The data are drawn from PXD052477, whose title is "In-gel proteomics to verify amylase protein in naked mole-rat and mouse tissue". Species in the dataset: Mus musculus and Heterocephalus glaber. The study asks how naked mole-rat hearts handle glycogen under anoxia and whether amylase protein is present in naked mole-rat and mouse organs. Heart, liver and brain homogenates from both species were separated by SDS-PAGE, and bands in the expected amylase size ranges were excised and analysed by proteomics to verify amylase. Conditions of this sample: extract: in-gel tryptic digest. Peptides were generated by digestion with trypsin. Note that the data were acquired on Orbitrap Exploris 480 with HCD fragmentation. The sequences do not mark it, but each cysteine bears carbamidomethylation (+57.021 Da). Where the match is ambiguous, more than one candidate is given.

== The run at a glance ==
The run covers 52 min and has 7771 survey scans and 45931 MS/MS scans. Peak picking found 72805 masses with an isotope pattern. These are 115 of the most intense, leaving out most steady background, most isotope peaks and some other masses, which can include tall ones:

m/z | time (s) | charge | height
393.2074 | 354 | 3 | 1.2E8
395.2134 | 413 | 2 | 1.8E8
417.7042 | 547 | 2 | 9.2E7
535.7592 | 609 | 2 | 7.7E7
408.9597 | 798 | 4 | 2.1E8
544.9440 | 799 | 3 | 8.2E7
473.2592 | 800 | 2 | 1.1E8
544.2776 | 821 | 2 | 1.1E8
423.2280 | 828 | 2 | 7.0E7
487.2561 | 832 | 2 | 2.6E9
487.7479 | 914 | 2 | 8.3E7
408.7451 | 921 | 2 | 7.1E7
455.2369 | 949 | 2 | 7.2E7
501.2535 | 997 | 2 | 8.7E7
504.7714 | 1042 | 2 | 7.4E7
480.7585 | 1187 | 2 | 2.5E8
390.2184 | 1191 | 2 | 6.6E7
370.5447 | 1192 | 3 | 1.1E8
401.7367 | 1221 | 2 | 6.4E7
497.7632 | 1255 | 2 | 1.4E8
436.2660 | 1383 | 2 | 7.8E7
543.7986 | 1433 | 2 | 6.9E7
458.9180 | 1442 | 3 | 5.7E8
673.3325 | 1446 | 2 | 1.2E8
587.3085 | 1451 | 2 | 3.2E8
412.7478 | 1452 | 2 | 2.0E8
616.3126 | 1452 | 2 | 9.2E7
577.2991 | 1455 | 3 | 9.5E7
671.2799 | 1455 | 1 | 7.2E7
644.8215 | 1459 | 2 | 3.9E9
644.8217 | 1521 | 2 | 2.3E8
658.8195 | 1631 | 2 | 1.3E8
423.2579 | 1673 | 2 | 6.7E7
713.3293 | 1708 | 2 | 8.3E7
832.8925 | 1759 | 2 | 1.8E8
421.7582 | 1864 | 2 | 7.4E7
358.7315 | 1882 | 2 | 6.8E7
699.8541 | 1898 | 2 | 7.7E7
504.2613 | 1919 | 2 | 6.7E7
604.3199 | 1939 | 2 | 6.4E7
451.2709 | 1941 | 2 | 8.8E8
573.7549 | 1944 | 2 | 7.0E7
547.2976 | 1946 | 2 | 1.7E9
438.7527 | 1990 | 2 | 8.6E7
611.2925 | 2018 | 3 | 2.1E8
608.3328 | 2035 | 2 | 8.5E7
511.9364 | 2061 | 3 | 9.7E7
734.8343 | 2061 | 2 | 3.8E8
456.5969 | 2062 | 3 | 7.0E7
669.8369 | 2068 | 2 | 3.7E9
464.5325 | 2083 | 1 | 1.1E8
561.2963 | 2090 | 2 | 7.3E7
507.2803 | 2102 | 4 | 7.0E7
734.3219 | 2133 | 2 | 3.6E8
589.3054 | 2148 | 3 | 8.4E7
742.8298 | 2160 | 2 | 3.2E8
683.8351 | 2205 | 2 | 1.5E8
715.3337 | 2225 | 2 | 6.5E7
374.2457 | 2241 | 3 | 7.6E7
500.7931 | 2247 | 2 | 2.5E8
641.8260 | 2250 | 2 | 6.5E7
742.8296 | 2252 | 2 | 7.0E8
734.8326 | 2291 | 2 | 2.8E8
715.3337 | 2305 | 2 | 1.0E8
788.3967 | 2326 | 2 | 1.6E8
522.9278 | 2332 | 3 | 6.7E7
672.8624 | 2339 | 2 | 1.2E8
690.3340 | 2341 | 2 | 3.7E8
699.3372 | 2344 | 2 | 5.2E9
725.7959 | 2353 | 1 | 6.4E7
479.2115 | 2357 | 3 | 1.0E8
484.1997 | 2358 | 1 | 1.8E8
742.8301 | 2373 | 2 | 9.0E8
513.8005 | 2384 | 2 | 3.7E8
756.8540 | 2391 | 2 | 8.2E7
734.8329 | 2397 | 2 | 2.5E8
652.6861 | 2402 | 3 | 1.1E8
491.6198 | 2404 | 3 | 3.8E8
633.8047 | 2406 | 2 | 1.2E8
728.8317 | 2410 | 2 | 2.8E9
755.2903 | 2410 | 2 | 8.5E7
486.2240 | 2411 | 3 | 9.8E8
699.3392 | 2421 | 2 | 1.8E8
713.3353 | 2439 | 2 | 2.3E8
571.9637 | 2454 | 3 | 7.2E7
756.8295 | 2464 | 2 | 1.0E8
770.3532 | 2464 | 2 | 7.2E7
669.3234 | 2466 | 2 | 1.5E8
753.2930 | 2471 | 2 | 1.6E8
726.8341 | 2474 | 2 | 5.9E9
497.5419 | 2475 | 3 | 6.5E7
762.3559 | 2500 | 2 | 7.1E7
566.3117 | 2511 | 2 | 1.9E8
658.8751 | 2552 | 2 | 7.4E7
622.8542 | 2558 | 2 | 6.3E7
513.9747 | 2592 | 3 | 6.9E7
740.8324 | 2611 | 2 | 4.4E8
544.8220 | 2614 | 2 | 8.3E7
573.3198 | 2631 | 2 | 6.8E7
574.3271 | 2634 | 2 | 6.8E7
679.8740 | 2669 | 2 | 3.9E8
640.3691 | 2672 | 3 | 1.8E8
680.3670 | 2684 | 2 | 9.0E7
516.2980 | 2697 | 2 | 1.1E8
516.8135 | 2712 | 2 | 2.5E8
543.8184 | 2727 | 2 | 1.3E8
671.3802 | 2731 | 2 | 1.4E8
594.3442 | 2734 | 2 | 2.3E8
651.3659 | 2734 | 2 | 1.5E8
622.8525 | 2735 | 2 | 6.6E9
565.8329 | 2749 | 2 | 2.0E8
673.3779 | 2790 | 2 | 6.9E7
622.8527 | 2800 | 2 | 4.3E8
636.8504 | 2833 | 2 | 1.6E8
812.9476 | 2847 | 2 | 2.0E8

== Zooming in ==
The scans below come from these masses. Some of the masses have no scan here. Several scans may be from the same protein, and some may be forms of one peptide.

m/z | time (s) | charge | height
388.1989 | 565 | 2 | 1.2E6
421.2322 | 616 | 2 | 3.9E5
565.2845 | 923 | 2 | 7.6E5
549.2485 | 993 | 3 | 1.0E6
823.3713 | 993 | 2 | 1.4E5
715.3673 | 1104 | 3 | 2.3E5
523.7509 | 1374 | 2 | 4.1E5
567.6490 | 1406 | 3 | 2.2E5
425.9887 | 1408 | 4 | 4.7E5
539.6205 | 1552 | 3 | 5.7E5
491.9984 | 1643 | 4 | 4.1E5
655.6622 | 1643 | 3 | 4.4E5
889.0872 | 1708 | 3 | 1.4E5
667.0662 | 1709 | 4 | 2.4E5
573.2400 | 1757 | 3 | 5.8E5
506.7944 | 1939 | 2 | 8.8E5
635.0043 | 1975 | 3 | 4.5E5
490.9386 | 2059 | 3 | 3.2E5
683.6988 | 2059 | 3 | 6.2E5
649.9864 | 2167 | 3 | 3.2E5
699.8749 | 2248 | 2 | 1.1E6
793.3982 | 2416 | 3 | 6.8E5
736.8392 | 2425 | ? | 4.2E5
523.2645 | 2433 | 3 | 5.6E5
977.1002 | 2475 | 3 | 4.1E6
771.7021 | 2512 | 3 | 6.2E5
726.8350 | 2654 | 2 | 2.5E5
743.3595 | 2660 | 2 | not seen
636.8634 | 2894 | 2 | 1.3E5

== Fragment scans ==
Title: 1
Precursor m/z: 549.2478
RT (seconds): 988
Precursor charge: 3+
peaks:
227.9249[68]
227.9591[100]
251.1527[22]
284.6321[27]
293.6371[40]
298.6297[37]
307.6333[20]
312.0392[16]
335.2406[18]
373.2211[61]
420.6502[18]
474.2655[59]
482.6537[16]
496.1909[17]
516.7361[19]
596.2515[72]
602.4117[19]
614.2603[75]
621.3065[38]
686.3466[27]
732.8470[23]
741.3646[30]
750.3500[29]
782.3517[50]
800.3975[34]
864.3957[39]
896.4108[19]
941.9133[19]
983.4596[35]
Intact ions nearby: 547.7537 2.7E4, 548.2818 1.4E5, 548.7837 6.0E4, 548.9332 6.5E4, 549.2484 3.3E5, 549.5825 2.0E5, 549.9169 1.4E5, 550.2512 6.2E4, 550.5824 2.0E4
First choice: HLM[Oxidation]ESPANEM[Oxidation]TPTR
Confidence: almost certain
Peak identities: y3 +PTR = 373.2211; y4 +T = 474.2655; y5 +M[Oxidation] = 621.3065; y6 +E = 750.3500; y7 +N = 864.3957; y9²⁺ +PA = 516.7361; b2 +HL = 251.1527; b5 +M[Oxidation]ES = 614.2603; b5²⁺ = 307.6333; b7 +PA = 782.3517; b8 +N = 896.4108; y6-CH4SO = 686.3466; y7-CH4SO = 800.3975; b5-H2O = 596.2515; b5-H2O²⁺ = 298.6297

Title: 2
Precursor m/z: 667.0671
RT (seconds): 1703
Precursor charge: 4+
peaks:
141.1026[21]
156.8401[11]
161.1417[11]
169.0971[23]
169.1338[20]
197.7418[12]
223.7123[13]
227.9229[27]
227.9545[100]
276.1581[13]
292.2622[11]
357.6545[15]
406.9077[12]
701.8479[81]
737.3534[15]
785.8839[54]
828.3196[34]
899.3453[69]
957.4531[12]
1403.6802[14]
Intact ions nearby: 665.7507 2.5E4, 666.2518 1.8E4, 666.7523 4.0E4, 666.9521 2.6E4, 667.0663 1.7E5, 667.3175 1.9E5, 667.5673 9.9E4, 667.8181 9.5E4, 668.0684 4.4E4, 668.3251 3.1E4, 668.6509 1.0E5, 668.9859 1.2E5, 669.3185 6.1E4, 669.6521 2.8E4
First choice: FHPDTDDAPVPAPASDQKDVQASEK
Confidence: highly likely
Peak identities: y2 +EK = 276.1581; y13²⁺ = 701.8479; y14²⁺ +A = 737.3534; y15²⁺ +P = 785.8839; b7 = 828.3196; b8 +A = 899.3453; internal-AP-CO = 141.1026; internal-AP = 169.0971

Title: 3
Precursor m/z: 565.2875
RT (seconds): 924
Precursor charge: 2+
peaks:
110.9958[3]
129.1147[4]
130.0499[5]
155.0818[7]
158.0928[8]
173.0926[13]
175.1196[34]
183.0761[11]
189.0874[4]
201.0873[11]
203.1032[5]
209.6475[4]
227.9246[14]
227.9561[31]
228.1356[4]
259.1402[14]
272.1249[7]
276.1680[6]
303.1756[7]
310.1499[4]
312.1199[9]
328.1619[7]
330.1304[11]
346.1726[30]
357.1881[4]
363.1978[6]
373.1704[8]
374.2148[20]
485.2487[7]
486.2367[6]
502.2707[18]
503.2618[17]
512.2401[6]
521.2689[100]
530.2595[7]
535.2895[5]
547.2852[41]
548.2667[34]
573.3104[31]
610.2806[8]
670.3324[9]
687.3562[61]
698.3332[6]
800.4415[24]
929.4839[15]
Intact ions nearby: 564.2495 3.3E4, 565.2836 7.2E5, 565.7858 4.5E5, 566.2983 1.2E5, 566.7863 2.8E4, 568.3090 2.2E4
First choice: EAELNAQAQR
Confidence: almost certain
Peak identities: y1 +R = 175.1196; y2 +Q = 303.1756; y3 +A = 374.2148; y4 +Q = 502.2707; y5 +A = 573.3104; y6 +N = 687.3562; y7 +L = 800.4415; y8 +E = 929.4839; b2 +EA = 201.0873; b3 +E = 330.1304; y1-NH3 = 158.0928; y3-NH3 = 357.1881; y4-NH3 = 485.2487; y6-NH3 = 670.3324; b2-H2O = 183.0761; b3-H2O = 312.1199; b6-H2O = 610.2806; a2 = 173.0926; internal-LN = 228.1356; internal-QAQ = 328.1619; imm R = 129.1147

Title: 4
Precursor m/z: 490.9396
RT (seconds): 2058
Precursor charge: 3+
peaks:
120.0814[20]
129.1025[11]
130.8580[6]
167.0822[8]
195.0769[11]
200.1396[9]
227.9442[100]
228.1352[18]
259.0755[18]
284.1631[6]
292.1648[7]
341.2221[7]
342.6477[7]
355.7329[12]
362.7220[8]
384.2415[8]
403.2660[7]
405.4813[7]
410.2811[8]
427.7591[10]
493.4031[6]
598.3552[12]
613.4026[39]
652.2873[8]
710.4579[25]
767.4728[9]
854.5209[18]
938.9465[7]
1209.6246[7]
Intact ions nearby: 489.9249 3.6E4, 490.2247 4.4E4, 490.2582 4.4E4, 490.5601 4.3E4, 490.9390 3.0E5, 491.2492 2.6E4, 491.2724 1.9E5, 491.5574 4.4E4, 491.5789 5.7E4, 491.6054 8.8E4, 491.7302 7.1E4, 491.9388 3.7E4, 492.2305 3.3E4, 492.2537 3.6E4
First choice: EM[Oxidation]LNISGPPLKAGK
Confidence: highly likely
Peak identities: y4 = 403.2660; y6 +PL = 613.4026; y7 +P = 710.4579; y7²⁺ = 355.7329; y8 +G = 767.4728; y8²⁺ = 384.2415; y9 +S = 854.5209; y9²⁺ = 427.7591; y1-H2O = 129.1025; b2-H2O = 259.0755

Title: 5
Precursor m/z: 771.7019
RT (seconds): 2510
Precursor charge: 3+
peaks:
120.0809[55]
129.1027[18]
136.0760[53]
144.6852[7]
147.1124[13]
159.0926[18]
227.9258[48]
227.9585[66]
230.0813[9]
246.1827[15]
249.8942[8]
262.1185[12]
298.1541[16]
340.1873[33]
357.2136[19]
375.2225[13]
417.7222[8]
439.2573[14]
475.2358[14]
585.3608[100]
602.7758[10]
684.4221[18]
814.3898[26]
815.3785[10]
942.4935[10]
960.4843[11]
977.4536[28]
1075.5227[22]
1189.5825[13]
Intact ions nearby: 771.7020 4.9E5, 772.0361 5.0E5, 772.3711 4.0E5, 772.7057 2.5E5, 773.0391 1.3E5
First choice: WKAANDAGYFNDEM[Oxidation]VPIEVK
Confidence: highly likely
Peak identities: y1 +K = 147.1124; y2 +V = 246.1827; y3 +E = 375.2225; y5 +PI = 585.3608; y6 +V = 684.4221; y9 +DEM[Oxidation] = 1075.5227; y10 +N = 1189.5825; b8 = 814.3898; b9 +Y = 977.4536; y1-H2O = 129.1027; y3-H2O = 357.2136; y8-H2O = 942.4935; b2-NH3 = 298.1541; internal-FN = 262.1185; internal-PIE = 340.1873; internal-VPIE = 439.2573; imm F = 120.0809; imm Y = 136.0760; imm W = 159.0926

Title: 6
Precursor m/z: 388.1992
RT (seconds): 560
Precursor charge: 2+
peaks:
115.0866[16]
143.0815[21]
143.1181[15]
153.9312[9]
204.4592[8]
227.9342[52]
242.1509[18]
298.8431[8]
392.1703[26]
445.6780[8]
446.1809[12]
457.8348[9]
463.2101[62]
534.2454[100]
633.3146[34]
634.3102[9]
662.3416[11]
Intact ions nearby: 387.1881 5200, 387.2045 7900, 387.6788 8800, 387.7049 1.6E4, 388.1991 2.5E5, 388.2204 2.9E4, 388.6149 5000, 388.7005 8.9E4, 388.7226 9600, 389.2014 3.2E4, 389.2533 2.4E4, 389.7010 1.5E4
First choice: AAVAAGCR
Confidence: almost certain
Peak identities: y3 +GCR = 392.1703; y4 +A = 463.2101; y5 +A = 534.2454; y6 +V = 633.3146; b2 +AA = 143.0815; b3 +V = 242.1509; y4-NH3 = 446.1809; a2 = 115.0866

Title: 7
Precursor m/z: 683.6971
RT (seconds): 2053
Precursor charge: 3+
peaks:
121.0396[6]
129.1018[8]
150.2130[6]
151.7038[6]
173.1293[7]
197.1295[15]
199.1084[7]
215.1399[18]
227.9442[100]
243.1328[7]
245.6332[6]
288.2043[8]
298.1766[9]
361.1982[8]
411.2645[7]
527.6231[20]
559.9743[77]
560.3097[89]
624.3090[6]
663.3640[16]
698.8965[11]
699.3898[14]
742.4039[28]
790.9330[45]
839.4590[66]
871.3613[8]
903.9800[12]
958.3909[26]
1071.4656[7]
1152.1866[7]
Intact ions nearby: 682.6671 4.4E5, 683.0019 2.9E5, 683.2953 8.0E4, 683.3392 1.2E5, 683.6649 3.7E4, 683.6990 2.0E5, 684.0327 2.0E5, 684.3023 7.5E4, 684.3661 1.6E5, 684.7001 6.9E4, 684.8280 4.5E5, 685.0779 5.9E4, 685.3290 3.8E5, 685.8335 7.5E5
First choice: ELEPPSAGAAVTARPGQEIR
Confidence: highly likely
Peak identities: y2 +IR = 288.2043; y6 = 699.3898; y13²⁺ = 663.3640; y14²⁺ +A = 698.8965; y15²⁺ +S = 742.4039; y16²⁺ +P = 790.9330; y17²⁺ +P = 839.4590; y17³⁺ = 559.9743; y18²⁺ +E = 903.9800; b2 +EL = 243.1328; a2 = 215.1399; y17³⁺ iso1 = 560.3097

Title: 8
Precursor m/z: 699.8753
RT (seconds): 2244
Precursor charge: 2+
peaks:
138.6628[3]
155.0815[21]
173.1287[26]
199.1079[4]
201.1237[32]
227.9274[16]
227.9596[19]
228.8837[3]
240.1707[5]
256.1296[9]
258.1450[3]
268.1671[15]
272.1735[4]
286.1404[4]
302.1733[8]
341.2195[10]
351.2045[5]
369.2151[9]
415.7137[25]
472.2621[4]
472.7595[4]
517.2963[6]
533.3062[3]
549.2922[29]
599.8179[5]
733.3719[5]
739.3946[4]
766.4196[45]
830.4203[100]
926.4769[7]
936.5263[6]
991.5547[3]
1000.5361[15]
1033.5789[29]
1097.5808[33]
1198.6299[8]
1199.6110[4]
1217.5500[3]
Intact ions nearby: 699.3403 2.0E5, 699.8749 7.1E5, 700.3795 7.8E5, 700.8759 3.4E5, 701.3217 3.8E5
First choice: TVTPGLPSNM[Oxidation]LPR
Confidence: almost certain
Peak identities: y2 +PR = 272.1735; y6 = 733.3719; y7 +P = 830.4203; y7²⁺ = 415.7137; y8²⁺ +L = 472.2621; y9 +G = 1000.5361; y10 +P = 1097.5808; y10²⁺ = 549.2922; y11 +T = 1198.6299; y11²⁺ = 599.8179; b2 +TV = 201.1237; b3 +T = 302.1733; y7-CH4SO = 766.4196; y8-NH3 = 926.4769; y9-CH4SO = 936.5263; y10-CH4SO = 1033.5789; y10-CH4SO²⁺ = 517.2963; a2 = 173.1287; internal-PG = 155.0815; internal-TP = 199.1079; internal-TPG = 256.1296; internal-PGL = 268.1671; internal-TPGL = 369.2151; y8²⁺ iso1 = 472.7595

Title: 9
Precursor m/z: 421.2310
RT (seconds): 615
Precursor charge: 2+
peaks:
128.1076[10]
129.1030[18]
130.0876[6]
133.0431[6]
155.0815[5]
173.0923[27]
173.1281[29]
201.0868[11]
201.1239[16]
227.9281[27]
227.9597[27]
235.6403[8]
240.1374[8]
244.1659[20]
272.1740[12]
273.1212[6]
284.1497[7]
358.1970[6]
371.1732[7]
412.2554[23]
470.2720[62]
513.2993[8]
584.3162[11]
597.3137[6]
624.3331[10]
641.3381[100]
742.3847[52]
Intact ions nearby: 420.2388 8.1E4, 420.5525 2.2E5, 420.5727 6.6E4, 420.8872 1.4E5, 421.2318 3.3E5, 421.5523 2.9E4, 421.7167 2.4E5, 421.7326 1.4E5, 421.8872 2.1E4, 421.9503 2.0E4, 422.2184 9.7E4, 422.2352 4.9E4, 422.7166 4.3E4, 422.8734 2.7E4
First choice: VTGNPTPR
Confidence: almost certain
Peak identities: y2 +PR = 272.1740; y4 +PT = 470.2720; y4²⁺ = 235.6403; y5 +N = 584.3162; y6 +G = 641.3381; y7 +T = 742.3847; b2 +VT = 201.1239; y5-NH3²⁺ = 284.1497; b3-H2O = 240.1374; a2 = 173.1281; internal-TGN = 273.1212

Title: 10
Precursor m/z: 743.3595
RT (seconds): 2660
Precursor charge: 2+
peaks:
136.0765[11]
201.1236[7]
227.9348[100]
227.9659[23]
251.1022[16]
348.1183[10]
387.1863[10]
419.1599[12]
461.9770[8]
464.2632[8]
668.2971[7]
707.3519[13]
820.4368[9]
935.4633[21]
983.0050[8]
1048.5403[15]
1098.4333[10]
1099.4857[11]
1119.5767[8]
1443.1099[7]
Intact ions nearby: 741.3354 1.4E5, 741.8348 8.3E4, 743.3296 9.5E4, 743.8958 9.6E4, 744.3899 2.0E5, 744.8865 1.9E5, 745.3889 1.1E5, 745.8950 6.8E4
First choice: DYSAIDLNEFAAR isolated at M+1
Confidence: almost certain
Peak identities: y4 = 464.2632; y6 +NE = 707.3519; y7 +L = 820.4368; y8 +D = 935.4633; y9 +I = 1048.5403; y10 +A = 1119.5767; b3-H2O = 348.1183; b4-H2O = 419.1599; a2 = 251.1022; internal-SAID = 387.1863; imm Y = 136.0765

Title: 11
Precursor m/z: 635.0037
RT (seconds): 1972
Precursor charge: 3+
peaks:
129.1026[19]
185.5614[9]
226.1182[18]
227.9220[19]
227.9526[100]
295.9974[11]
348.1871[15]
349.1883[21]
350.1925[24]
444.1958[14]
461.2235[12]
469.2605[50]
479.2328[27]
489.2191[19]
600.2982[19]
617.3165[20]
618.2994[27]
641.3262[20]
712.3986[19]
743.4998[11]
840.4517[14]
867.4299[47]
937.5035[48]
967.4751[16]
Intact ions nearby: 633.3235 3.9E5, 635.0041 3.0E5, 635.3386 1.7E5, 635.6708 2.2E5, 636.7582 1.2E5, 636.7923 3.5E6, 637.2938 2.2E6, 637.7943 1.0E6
First choice: KAPEQSPEVPQLDSKHL
Confidence: highly likely
Peak identities: y6 = 712.3986; y7 +Q = 840.4517; y8 +P = 937.5035; y8²⁺ = 469.2605; b6 = 641.3262; b8 +PE = 867.4299; y6-NH3²⁺ = 348.1871

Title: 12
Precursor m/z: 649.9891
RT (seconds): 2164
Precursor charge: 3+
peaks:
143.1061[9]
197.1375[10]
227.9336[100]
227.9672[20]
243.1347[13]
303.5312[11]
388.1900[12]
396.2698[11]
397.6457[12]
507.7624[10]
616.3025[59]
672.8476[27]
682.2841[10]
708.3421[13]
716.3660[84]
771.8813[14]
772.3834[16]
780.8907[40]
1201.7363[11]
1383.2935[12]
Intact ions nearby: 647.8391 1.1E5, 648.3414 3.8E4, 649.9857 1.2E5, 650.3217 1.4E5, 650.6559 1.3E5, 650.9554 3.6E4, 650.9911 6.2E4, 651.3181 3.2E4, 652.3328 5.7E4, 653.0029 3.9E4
First choice: [Gln->pyro-Glu]-QYLESLGEEQRKEAER
Confidence: highly likely
Peak identities: y10²⁺ = 616.3025; y11²⁺ +L = 672.8476; y12²⁺ +S = 716.3660; y13²⁺ +E = 780.8907; b3 +[Gln->pyro-Glu]-QYL = 388.1900; y13-H2O²⁺ = 771.8813; y13-NH3²⁺ = 772.3834; internal-LE = 243.1347

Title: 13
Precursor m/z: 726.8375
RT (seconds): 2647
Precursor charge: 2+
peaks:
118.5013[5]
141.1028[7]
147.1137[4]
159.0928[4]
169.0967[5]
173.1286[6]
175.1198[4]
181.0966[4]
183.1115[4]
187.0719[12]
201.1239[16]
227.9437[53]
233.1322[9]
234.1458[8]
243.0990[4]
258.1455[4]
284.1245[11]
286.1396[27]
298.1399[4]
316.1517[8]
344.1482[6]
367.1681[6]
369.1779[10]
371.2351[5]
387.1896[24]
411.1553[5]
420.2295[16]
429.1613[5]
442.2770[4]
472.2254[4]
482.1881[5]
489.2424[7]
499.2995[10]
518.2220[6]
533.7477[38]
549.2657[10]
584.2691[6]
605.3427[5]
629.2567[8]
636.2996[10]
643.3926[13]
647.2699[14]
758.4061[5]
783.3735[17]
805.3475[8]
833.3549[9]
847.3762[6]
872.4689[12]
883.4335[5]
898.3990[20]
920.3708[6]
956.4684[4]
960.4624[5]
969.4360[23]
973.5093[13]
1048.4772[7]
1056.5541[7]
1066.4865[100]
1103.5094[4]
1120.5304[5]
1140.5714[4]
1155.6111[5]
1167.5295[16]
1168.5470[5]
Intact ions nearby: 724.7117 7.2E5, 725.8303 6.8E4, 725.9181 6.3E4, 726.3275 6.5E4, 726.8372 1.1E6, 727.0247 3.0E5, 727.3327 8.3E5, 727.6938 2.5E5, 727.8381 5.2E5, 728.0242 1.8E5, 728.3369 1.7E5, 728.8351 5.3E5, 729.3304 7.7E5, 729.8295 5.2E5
First choice: unknown

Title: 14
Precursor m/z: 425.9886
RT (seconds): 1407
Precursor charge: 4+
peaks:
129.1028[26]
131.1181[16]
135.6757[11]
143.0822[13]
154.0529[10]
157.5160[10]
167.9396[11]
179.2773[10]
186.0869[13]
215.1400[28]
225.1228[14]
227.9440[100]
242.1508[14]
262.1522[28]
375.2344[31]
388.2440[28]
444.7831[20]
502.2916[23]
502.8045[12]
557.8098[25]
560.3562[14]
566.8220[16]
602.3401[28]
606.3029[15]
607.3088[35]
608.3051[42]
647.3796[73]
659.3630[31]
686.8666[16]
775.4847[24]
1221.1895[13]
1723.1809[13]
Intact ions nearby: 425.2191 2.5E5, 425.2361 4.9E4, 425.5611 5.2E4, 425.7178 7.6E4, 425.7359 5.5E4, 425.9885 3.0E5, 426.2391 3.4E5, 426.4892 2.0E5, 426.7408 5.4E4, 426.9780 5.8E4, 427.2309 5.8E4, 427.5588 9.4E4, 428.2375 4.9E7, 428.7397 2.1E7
First choice: LQAANAEDIKSGKLSR
Confidence: almost certain
Peak identities: y2 +SR = 262.1522; y3 +L = 375.2344; y5 +GK = 560.3562; y6 +S = 647.3796; y7 +K = 775.4847; y7²⁺ = 388.2440; y8²⁺ +I = 444.7831; y9²⁺ +D = 502.2916; y10²⁺ +E = 566.8220; y11²⁺ +A = 602.3401; y12²⁺ +N = 659.3630; b2 +LQ = 242.1508; y10-H2O²⁺ = 557.8098; b2-NH3 = 225.1228; internal-AA = 143.0822; internal-AN = 186.0869

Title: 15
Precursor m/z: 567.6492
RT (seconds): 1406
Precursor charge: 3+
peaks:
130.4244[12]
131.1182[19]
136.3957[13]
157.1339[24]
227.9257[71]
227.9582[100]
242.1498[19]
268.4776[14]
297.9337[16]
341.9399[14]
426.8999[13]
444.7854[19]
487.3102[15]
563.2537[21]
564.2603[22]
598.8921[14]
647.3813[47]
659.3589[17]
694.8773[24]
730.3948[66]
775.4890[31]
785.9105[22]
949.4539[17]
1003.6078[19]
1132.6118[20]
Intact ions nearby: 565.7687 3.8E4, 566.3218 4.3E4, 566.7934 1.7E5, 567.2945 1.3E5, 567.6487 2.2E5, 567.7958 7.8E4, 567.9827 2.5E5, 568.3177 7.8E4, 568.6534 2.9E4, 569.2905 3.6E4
Same neutral mass as scan 14, at another charge and at about the same time. The peaks in common include scan 14's b2, y6, y7, y8²⁺ and y12²⁺.
First choice: LQAANAEDIKSGKLSR
Confidence: almost certain
Peak identities: y6 = 647.3813; y7 +K = 775.4890; y8²⁺ +I = 444.7854; y12²⁺ = 659.3589; y13²⁺ +A = 694.8773; y14²⁺ +A = 730.3948; b2 +LQ = 242.1498; y15-NH3²⁺ = 785.9105

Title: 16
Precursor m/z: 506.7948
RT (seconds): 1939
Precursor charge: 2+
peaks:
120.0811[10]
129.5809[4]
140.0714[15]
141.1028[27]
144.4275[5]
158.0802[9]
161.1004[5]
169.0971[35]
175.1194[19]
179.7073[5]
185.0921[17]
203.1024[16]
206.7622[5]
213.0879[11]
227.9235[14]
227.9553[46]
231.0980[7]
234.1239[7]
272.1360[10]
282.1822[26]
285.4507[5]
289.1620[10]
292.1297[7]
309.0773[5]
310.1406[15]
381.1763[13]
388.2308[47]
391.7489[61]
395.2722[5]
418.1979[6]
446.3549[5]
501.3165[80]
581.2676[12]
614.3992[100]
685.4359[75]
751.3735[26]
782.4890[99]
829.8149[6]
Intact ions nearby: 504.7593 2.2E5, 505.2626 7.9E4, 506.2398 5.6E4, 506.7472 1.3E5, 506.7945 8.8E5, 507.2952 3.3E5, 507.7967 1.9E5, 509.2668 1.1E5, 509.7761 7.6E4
First choice: ETPALIVNR
Confidence: almost certain
Peak identities: y1 +R = 175.1194; y2 +N = 289.1620; y3 +V = 388.2308; y4 +I = 501.3165; y5 +L = 614.3992; y6 +A = 685.4359; y7 +P = 782.4890; y7²⁺ = 391.7489; b2 +ET = 231.0980; y2-NH3 = 272.1360; b2-H2O = 213.0879; b3-H2O = 310.1406; b4-H2O = 381.1763; a2 = 203.1024; internal-PA-CO = 141.1028; internal-PA = 169.0971; internal-PAL = 282.1822

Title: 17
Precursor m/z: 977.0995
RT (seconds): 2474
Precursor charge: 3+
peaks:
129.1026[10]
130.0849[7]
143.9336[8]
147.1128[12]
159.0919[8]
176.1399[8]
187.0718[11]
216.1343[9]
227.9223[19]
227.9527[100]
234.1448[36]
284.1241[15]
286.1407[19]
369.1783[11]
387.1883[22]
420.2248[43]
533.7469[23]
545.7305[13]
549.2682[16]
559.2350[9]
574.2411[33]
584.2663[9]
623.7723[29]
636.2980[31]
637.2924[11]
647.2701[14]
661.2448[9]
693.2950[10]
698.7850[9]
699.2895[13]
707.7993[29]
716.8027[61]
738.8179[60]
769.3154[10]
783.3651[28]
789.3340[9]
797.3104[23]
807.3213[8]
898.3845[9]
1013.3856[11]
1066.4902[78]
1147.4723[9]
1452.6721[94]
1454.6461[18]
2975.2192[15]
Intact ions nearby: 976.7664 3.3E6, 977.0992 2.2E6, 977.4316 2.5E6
First choice: no confident match

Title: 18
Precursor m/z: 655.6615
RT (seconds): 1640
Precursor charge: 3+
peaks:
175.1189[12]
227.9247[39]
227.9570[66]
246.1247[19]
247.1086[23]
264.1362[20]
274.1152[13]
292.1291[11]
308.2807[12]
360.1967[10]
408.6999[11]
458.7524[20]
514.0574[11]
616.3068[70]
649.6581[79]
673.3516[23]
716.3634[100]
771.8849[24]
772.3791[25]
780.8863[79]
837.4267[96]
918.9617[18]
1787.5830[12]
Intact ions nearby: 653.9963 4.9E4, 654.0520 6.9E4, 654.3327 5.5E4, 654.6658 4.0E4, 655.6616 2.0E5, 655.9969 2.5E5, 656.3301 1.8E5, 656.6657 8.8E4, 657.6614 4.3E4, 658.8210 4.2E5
Compared with scan 12, this peptide measures about 17.02 Da heavier. The peaks in common include that scan's y10²⁺, y12²⁺ and y13²⁺.
First choice: QYLESLGEEQRKEAER
Confidence: highly likely
Peak identities: y1 +R = 175.1189; y7²⁺ = 458.7524; y10²⁺ +GEE = 616.3068; y12²⁺ +SL = 716.3634; y13²⁺ +E = 780.8863; y14²⁺ +L = 837.4267; y15²⁺ +Y = 918.9617; b2 +QY = 292.1291; y13-H2O²⁺ = 771.8849; y13-NH3²⁺ = 772.3791; b2-H2O = 274.1152; a2 = 264.1362; parent-H2O³⁺ = 649.6581

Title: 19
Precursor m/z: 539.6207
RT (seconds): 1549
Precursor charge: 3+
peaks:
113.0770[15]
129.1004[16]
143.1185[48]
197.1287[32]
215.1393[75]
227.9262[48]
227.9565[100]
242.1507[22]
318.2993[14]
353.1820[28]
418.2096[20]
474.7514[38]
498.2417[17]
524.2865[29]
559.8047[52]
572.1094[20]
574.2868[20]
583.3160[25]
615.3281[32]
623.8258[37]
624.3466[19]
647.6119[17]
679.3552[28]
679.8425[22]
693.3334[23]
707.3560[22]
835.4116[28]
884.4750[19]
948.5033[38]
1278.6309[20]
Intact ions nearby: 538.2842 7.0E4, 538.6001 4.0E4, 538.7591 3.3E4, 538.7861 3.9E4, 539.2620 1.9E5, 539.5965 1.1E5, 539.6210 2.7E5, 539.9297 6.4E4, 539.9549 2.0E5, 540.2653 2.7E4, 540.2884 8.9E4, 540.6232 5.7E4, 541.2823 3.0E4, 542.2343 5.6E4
First choice: ELQQAVLQM[Oxidation]EQRK
Confidence: almost certain
Peak identities: y5 = 707.3560; y6 +Q = 835.4116; y6²⁺ = 418.2096; y7 +L = 948.5033; y7²⁺ = 474.7514; y8²⁺ +V = 524.2865; y9²⁺ +A = 559.8047; y11-NH3²⁺ = 679.3552; b3-H2O = 353.1820; a2 = 215.1393; internal-LQ = 242.1507

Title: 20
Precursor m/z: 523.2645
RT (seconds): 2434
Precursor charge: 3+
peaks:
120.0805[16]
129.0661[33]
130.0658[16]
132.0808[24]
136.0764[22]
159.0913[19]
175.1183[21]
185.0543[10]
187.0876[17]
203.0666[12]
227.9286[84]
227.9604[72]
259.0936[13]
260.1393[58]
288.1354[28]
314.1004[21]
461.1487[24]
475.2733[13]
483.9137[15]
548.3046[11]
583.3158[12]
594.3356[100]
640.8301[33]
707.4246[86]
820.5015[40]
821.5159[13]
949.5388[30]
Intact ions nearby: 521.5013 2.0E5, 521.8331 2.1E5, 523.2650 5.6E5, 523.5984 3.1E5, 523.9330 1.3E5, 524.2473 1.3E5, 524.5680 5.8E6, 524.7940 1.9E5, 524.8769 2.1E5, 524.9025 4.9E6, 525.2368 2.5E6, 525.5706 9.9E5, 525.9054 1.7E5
First choice: TWDSEELLAGYKR
Confidence: almost certain
Peak identities: y1 +R = 175.1183; y5 = 594.3356; y6 +L = 707.4246; y7 +L = 820.5015; y8 +E = 949.5388; y8²⁺ = 475.2733; y10²⁺ +SE = 583.3158; y11²⁺ +D = 640.8301; b2 +TW = 288.1354; a2 = 260.1393; internal-AG = 129.0661; internal-DS-H2O = 185.0543; internal-DS = 203.0666; internal-EE = 259.0936; internal-DSEE = 461.1487; imm Y = 136.0764; imm W = 159.0913

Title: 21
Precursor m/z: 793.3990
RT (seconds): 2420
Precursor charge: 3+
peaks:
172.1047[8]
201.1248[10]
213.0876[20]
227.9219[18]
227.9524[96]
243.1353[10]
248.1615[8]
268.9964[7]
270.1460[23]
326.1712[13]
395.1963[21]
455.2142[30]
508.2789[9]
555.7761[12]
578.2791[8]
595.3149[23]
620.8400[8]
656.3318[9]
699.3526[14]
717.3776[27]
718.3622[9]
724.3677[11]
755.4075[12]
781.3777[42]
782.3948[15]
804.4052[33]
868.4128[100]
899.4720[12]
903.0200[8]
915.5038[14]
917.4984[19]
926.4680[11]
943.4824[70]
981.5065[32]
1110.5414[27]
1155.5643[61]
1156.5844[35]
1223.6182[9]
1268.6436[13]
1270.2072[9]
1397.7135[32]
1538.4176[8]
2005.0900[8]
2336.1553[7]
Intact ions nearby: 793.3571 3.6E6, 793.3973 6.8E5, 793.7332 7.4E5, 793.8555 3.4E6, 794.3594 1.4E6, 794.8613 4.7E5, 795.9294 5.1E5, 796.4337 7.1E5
First choice: STVPRVDSTPDLELSGESLM[Oxidation]TK
Confidence: almost certain
Peak identities: y2 +TK = 248.1615; y3 +M[Oxidation] = 395.1963; y4 +L = 508.2789; y5 +S = 595.3149; y6 +E = 724.3677; y7 +G = 781.3777; y8 +S = 868.4128; y9 +L = 981.5065; y10 +E = 1110.5414; y10²⁺ = 555.7761; y11 +L = 1223.6182; y13²⁺ +PD = 718.3622; b7 = 755.4075; b9 +ST = 943.4824; b11 +PD = 1155.5643; b11²⁺ = 578.2791; b12 +L = 1268.6436; b13 +E = 1397.7135; b13²⁺ = 699.3526; y7-CH4SO = 717.3776; y9-CH4SO = 917.4984; b3-H2O = 270.1460; b9-NH3 = 926.4680; internal-TV = 201.1248; internal-PD = 213.0876; internal-LE = 243.1353; internal-PDL = 326.1712; internal-PDLE = 455.2142

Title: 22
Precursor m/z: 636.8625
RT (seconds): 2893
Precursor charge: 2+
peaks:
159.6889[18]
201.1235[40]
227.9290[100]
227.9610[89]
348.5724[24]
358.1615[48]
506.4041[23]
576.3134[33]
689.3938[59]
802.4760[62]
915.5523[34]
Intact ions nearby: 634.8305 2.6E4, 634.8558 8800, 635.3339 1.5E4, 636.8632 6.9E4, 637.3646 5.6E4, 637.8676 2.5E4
First choice: DLELLIQTATR
Confidence: highly likely
Peak identities: y5 = 576.3134; y6 +I = 689.3938; y7 +L = 802.4760; y8 +L = 915.5523; b3 +DLE = 358.1615; a2 = 201.1235

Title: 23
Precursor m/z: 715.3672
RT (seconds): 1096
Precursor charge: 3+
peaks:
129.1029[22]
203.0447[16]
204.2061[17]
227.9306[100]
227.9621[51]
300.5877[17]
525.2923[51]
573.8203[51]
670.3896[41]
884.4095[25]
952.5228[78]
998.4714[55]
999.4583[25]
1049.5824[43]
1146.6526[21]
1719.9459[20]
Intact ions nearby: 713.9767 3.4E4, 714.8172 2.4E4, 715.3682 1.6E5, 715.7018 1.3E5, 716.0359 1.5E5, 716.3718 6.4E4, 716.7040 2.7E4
First choice: KQQQQDQNPPPANPQGQLK
Confidence: highly likely
Peak identities: y6 = 670.3896; y9 +PAN = 952.5228; y10 +P = 1049.5824; y10²⁺ = 525.2923; y11²⁺ +P = 573.8203; b8 = 998.4714; y1-H2O = 129.1029

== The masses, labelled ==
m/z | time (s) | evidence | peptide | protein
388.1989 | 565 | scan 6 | AAVAAGCR | Lap3
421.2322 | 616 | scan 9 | VTGNPTPR | Palld
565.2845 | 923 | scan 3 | EAELNAQAQR | NUCB1
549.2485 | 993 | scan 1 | HLM[Oxidation]ESPANEM[Oxidation]TPTR | Lap3
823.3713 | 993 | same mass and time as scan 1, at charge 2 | HLM[Oxidation]ESPANEM[Oxidation]TPTR | Lap3
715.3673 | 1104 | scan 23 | KQQQQDQNPPPANPQGQLK | NUCB1
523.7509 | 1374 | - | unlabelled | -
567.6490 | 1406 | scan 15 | LQAANAEDIKSGKLSR | NUCB1
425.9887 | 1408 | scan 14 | LQAANAEDIKSGKLSR | NUCB1
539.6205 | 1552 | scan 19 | ELQQAVLQM[Oxidation]EQRK | NUCB1
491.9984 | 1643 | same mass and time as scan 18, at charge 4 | QYLESLGEEQRKEAER | NUCB1
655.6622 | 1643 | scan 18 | QYLESLGEEQRKEAER | NUCB1
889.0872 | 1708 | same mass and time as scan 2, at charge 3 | FHPDTDDAPVPAPASDQKDVQASEK | NUCB1
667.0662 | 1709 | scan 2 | FHPDTDDAPVPAPASDQKDVQASEK | NUCB1
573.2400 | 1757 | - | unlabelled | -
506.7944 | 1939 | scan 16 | ETPALIVNR | ACAA2
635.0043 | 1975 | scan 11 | KAPEQSPEVPQLDSKHL | NUCB1
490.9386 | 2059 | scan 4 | EM[Oxidation]LNISGPPLKAGK | Lap3
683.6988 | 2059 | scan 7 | ELEPPSAGAAVTARPGQEIR | Lnpk
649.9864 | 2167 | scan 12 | [Gln->pyro-Glu]-QYLESLGEEQRKEAER | NUCB1
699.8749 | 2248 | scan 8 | TVTPGLPSNM[Oxidation]LPR | Lnpk
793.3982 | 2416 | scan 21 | STVPRVDSTPDLELSGESLM[Oxidation]TK | Lnpk
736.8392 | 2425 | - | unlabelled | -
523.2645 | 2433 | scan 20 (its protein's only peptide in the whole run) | TWDSEELLAGYKR | Asparagine--tRNA ligase, cytoplasmic (G5BCD2) (rests on one peptide)
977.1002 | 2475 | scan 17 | unlabelled | -
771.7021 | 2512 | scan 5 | WKAANDAGYFNDEM[Oxidation]VPIEVK | ACAA2
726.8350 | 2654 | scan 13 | unlabelled | -
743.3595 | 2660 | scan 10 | DYSAIDLNEFAAR isolated at M+1 | ACAA2
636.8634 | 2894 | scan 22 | DLELLIQTATR | NUCB1

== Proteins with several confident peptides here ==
- Scans 1, 4 and 6: 3 peptides of Cytosol aminopeptidase (Lap3, Q9CPY7, Mus musculus). These scans cover residues 69-82, 123-130 and 201-214 of its 519 residues.
- Scans 2, 3, 11, 12, 14, 15, 18, 19, 22 and 23: 8 peptides of Nucleobindin-1 (NUCB1, A0A0N8ETJ8, Heterocephalus glaber). These scans cover residues 91-106, 172-182, 208-223, 377-386 and 407-479 of its 479 residues.
- Scans 5, 10 and 16: 3 peptides of 3-ketoacyl-CoA thiolase, mitochondrial (ACAA2, A0A0P6IXK2, Heterocephalus glaber). These scans cover residues 26-38, 82-90 and 190-209 of its 397 residues.
- Scans 7, 8 and 21: 3 peptides of Endoplasmic reticulum junction formation protein lunapark (Lnpk, A0A0P6JCY4, Heterocephalus glaber). These scans cover residues 148-167, 211-223 and 409-430 of its 430 residues.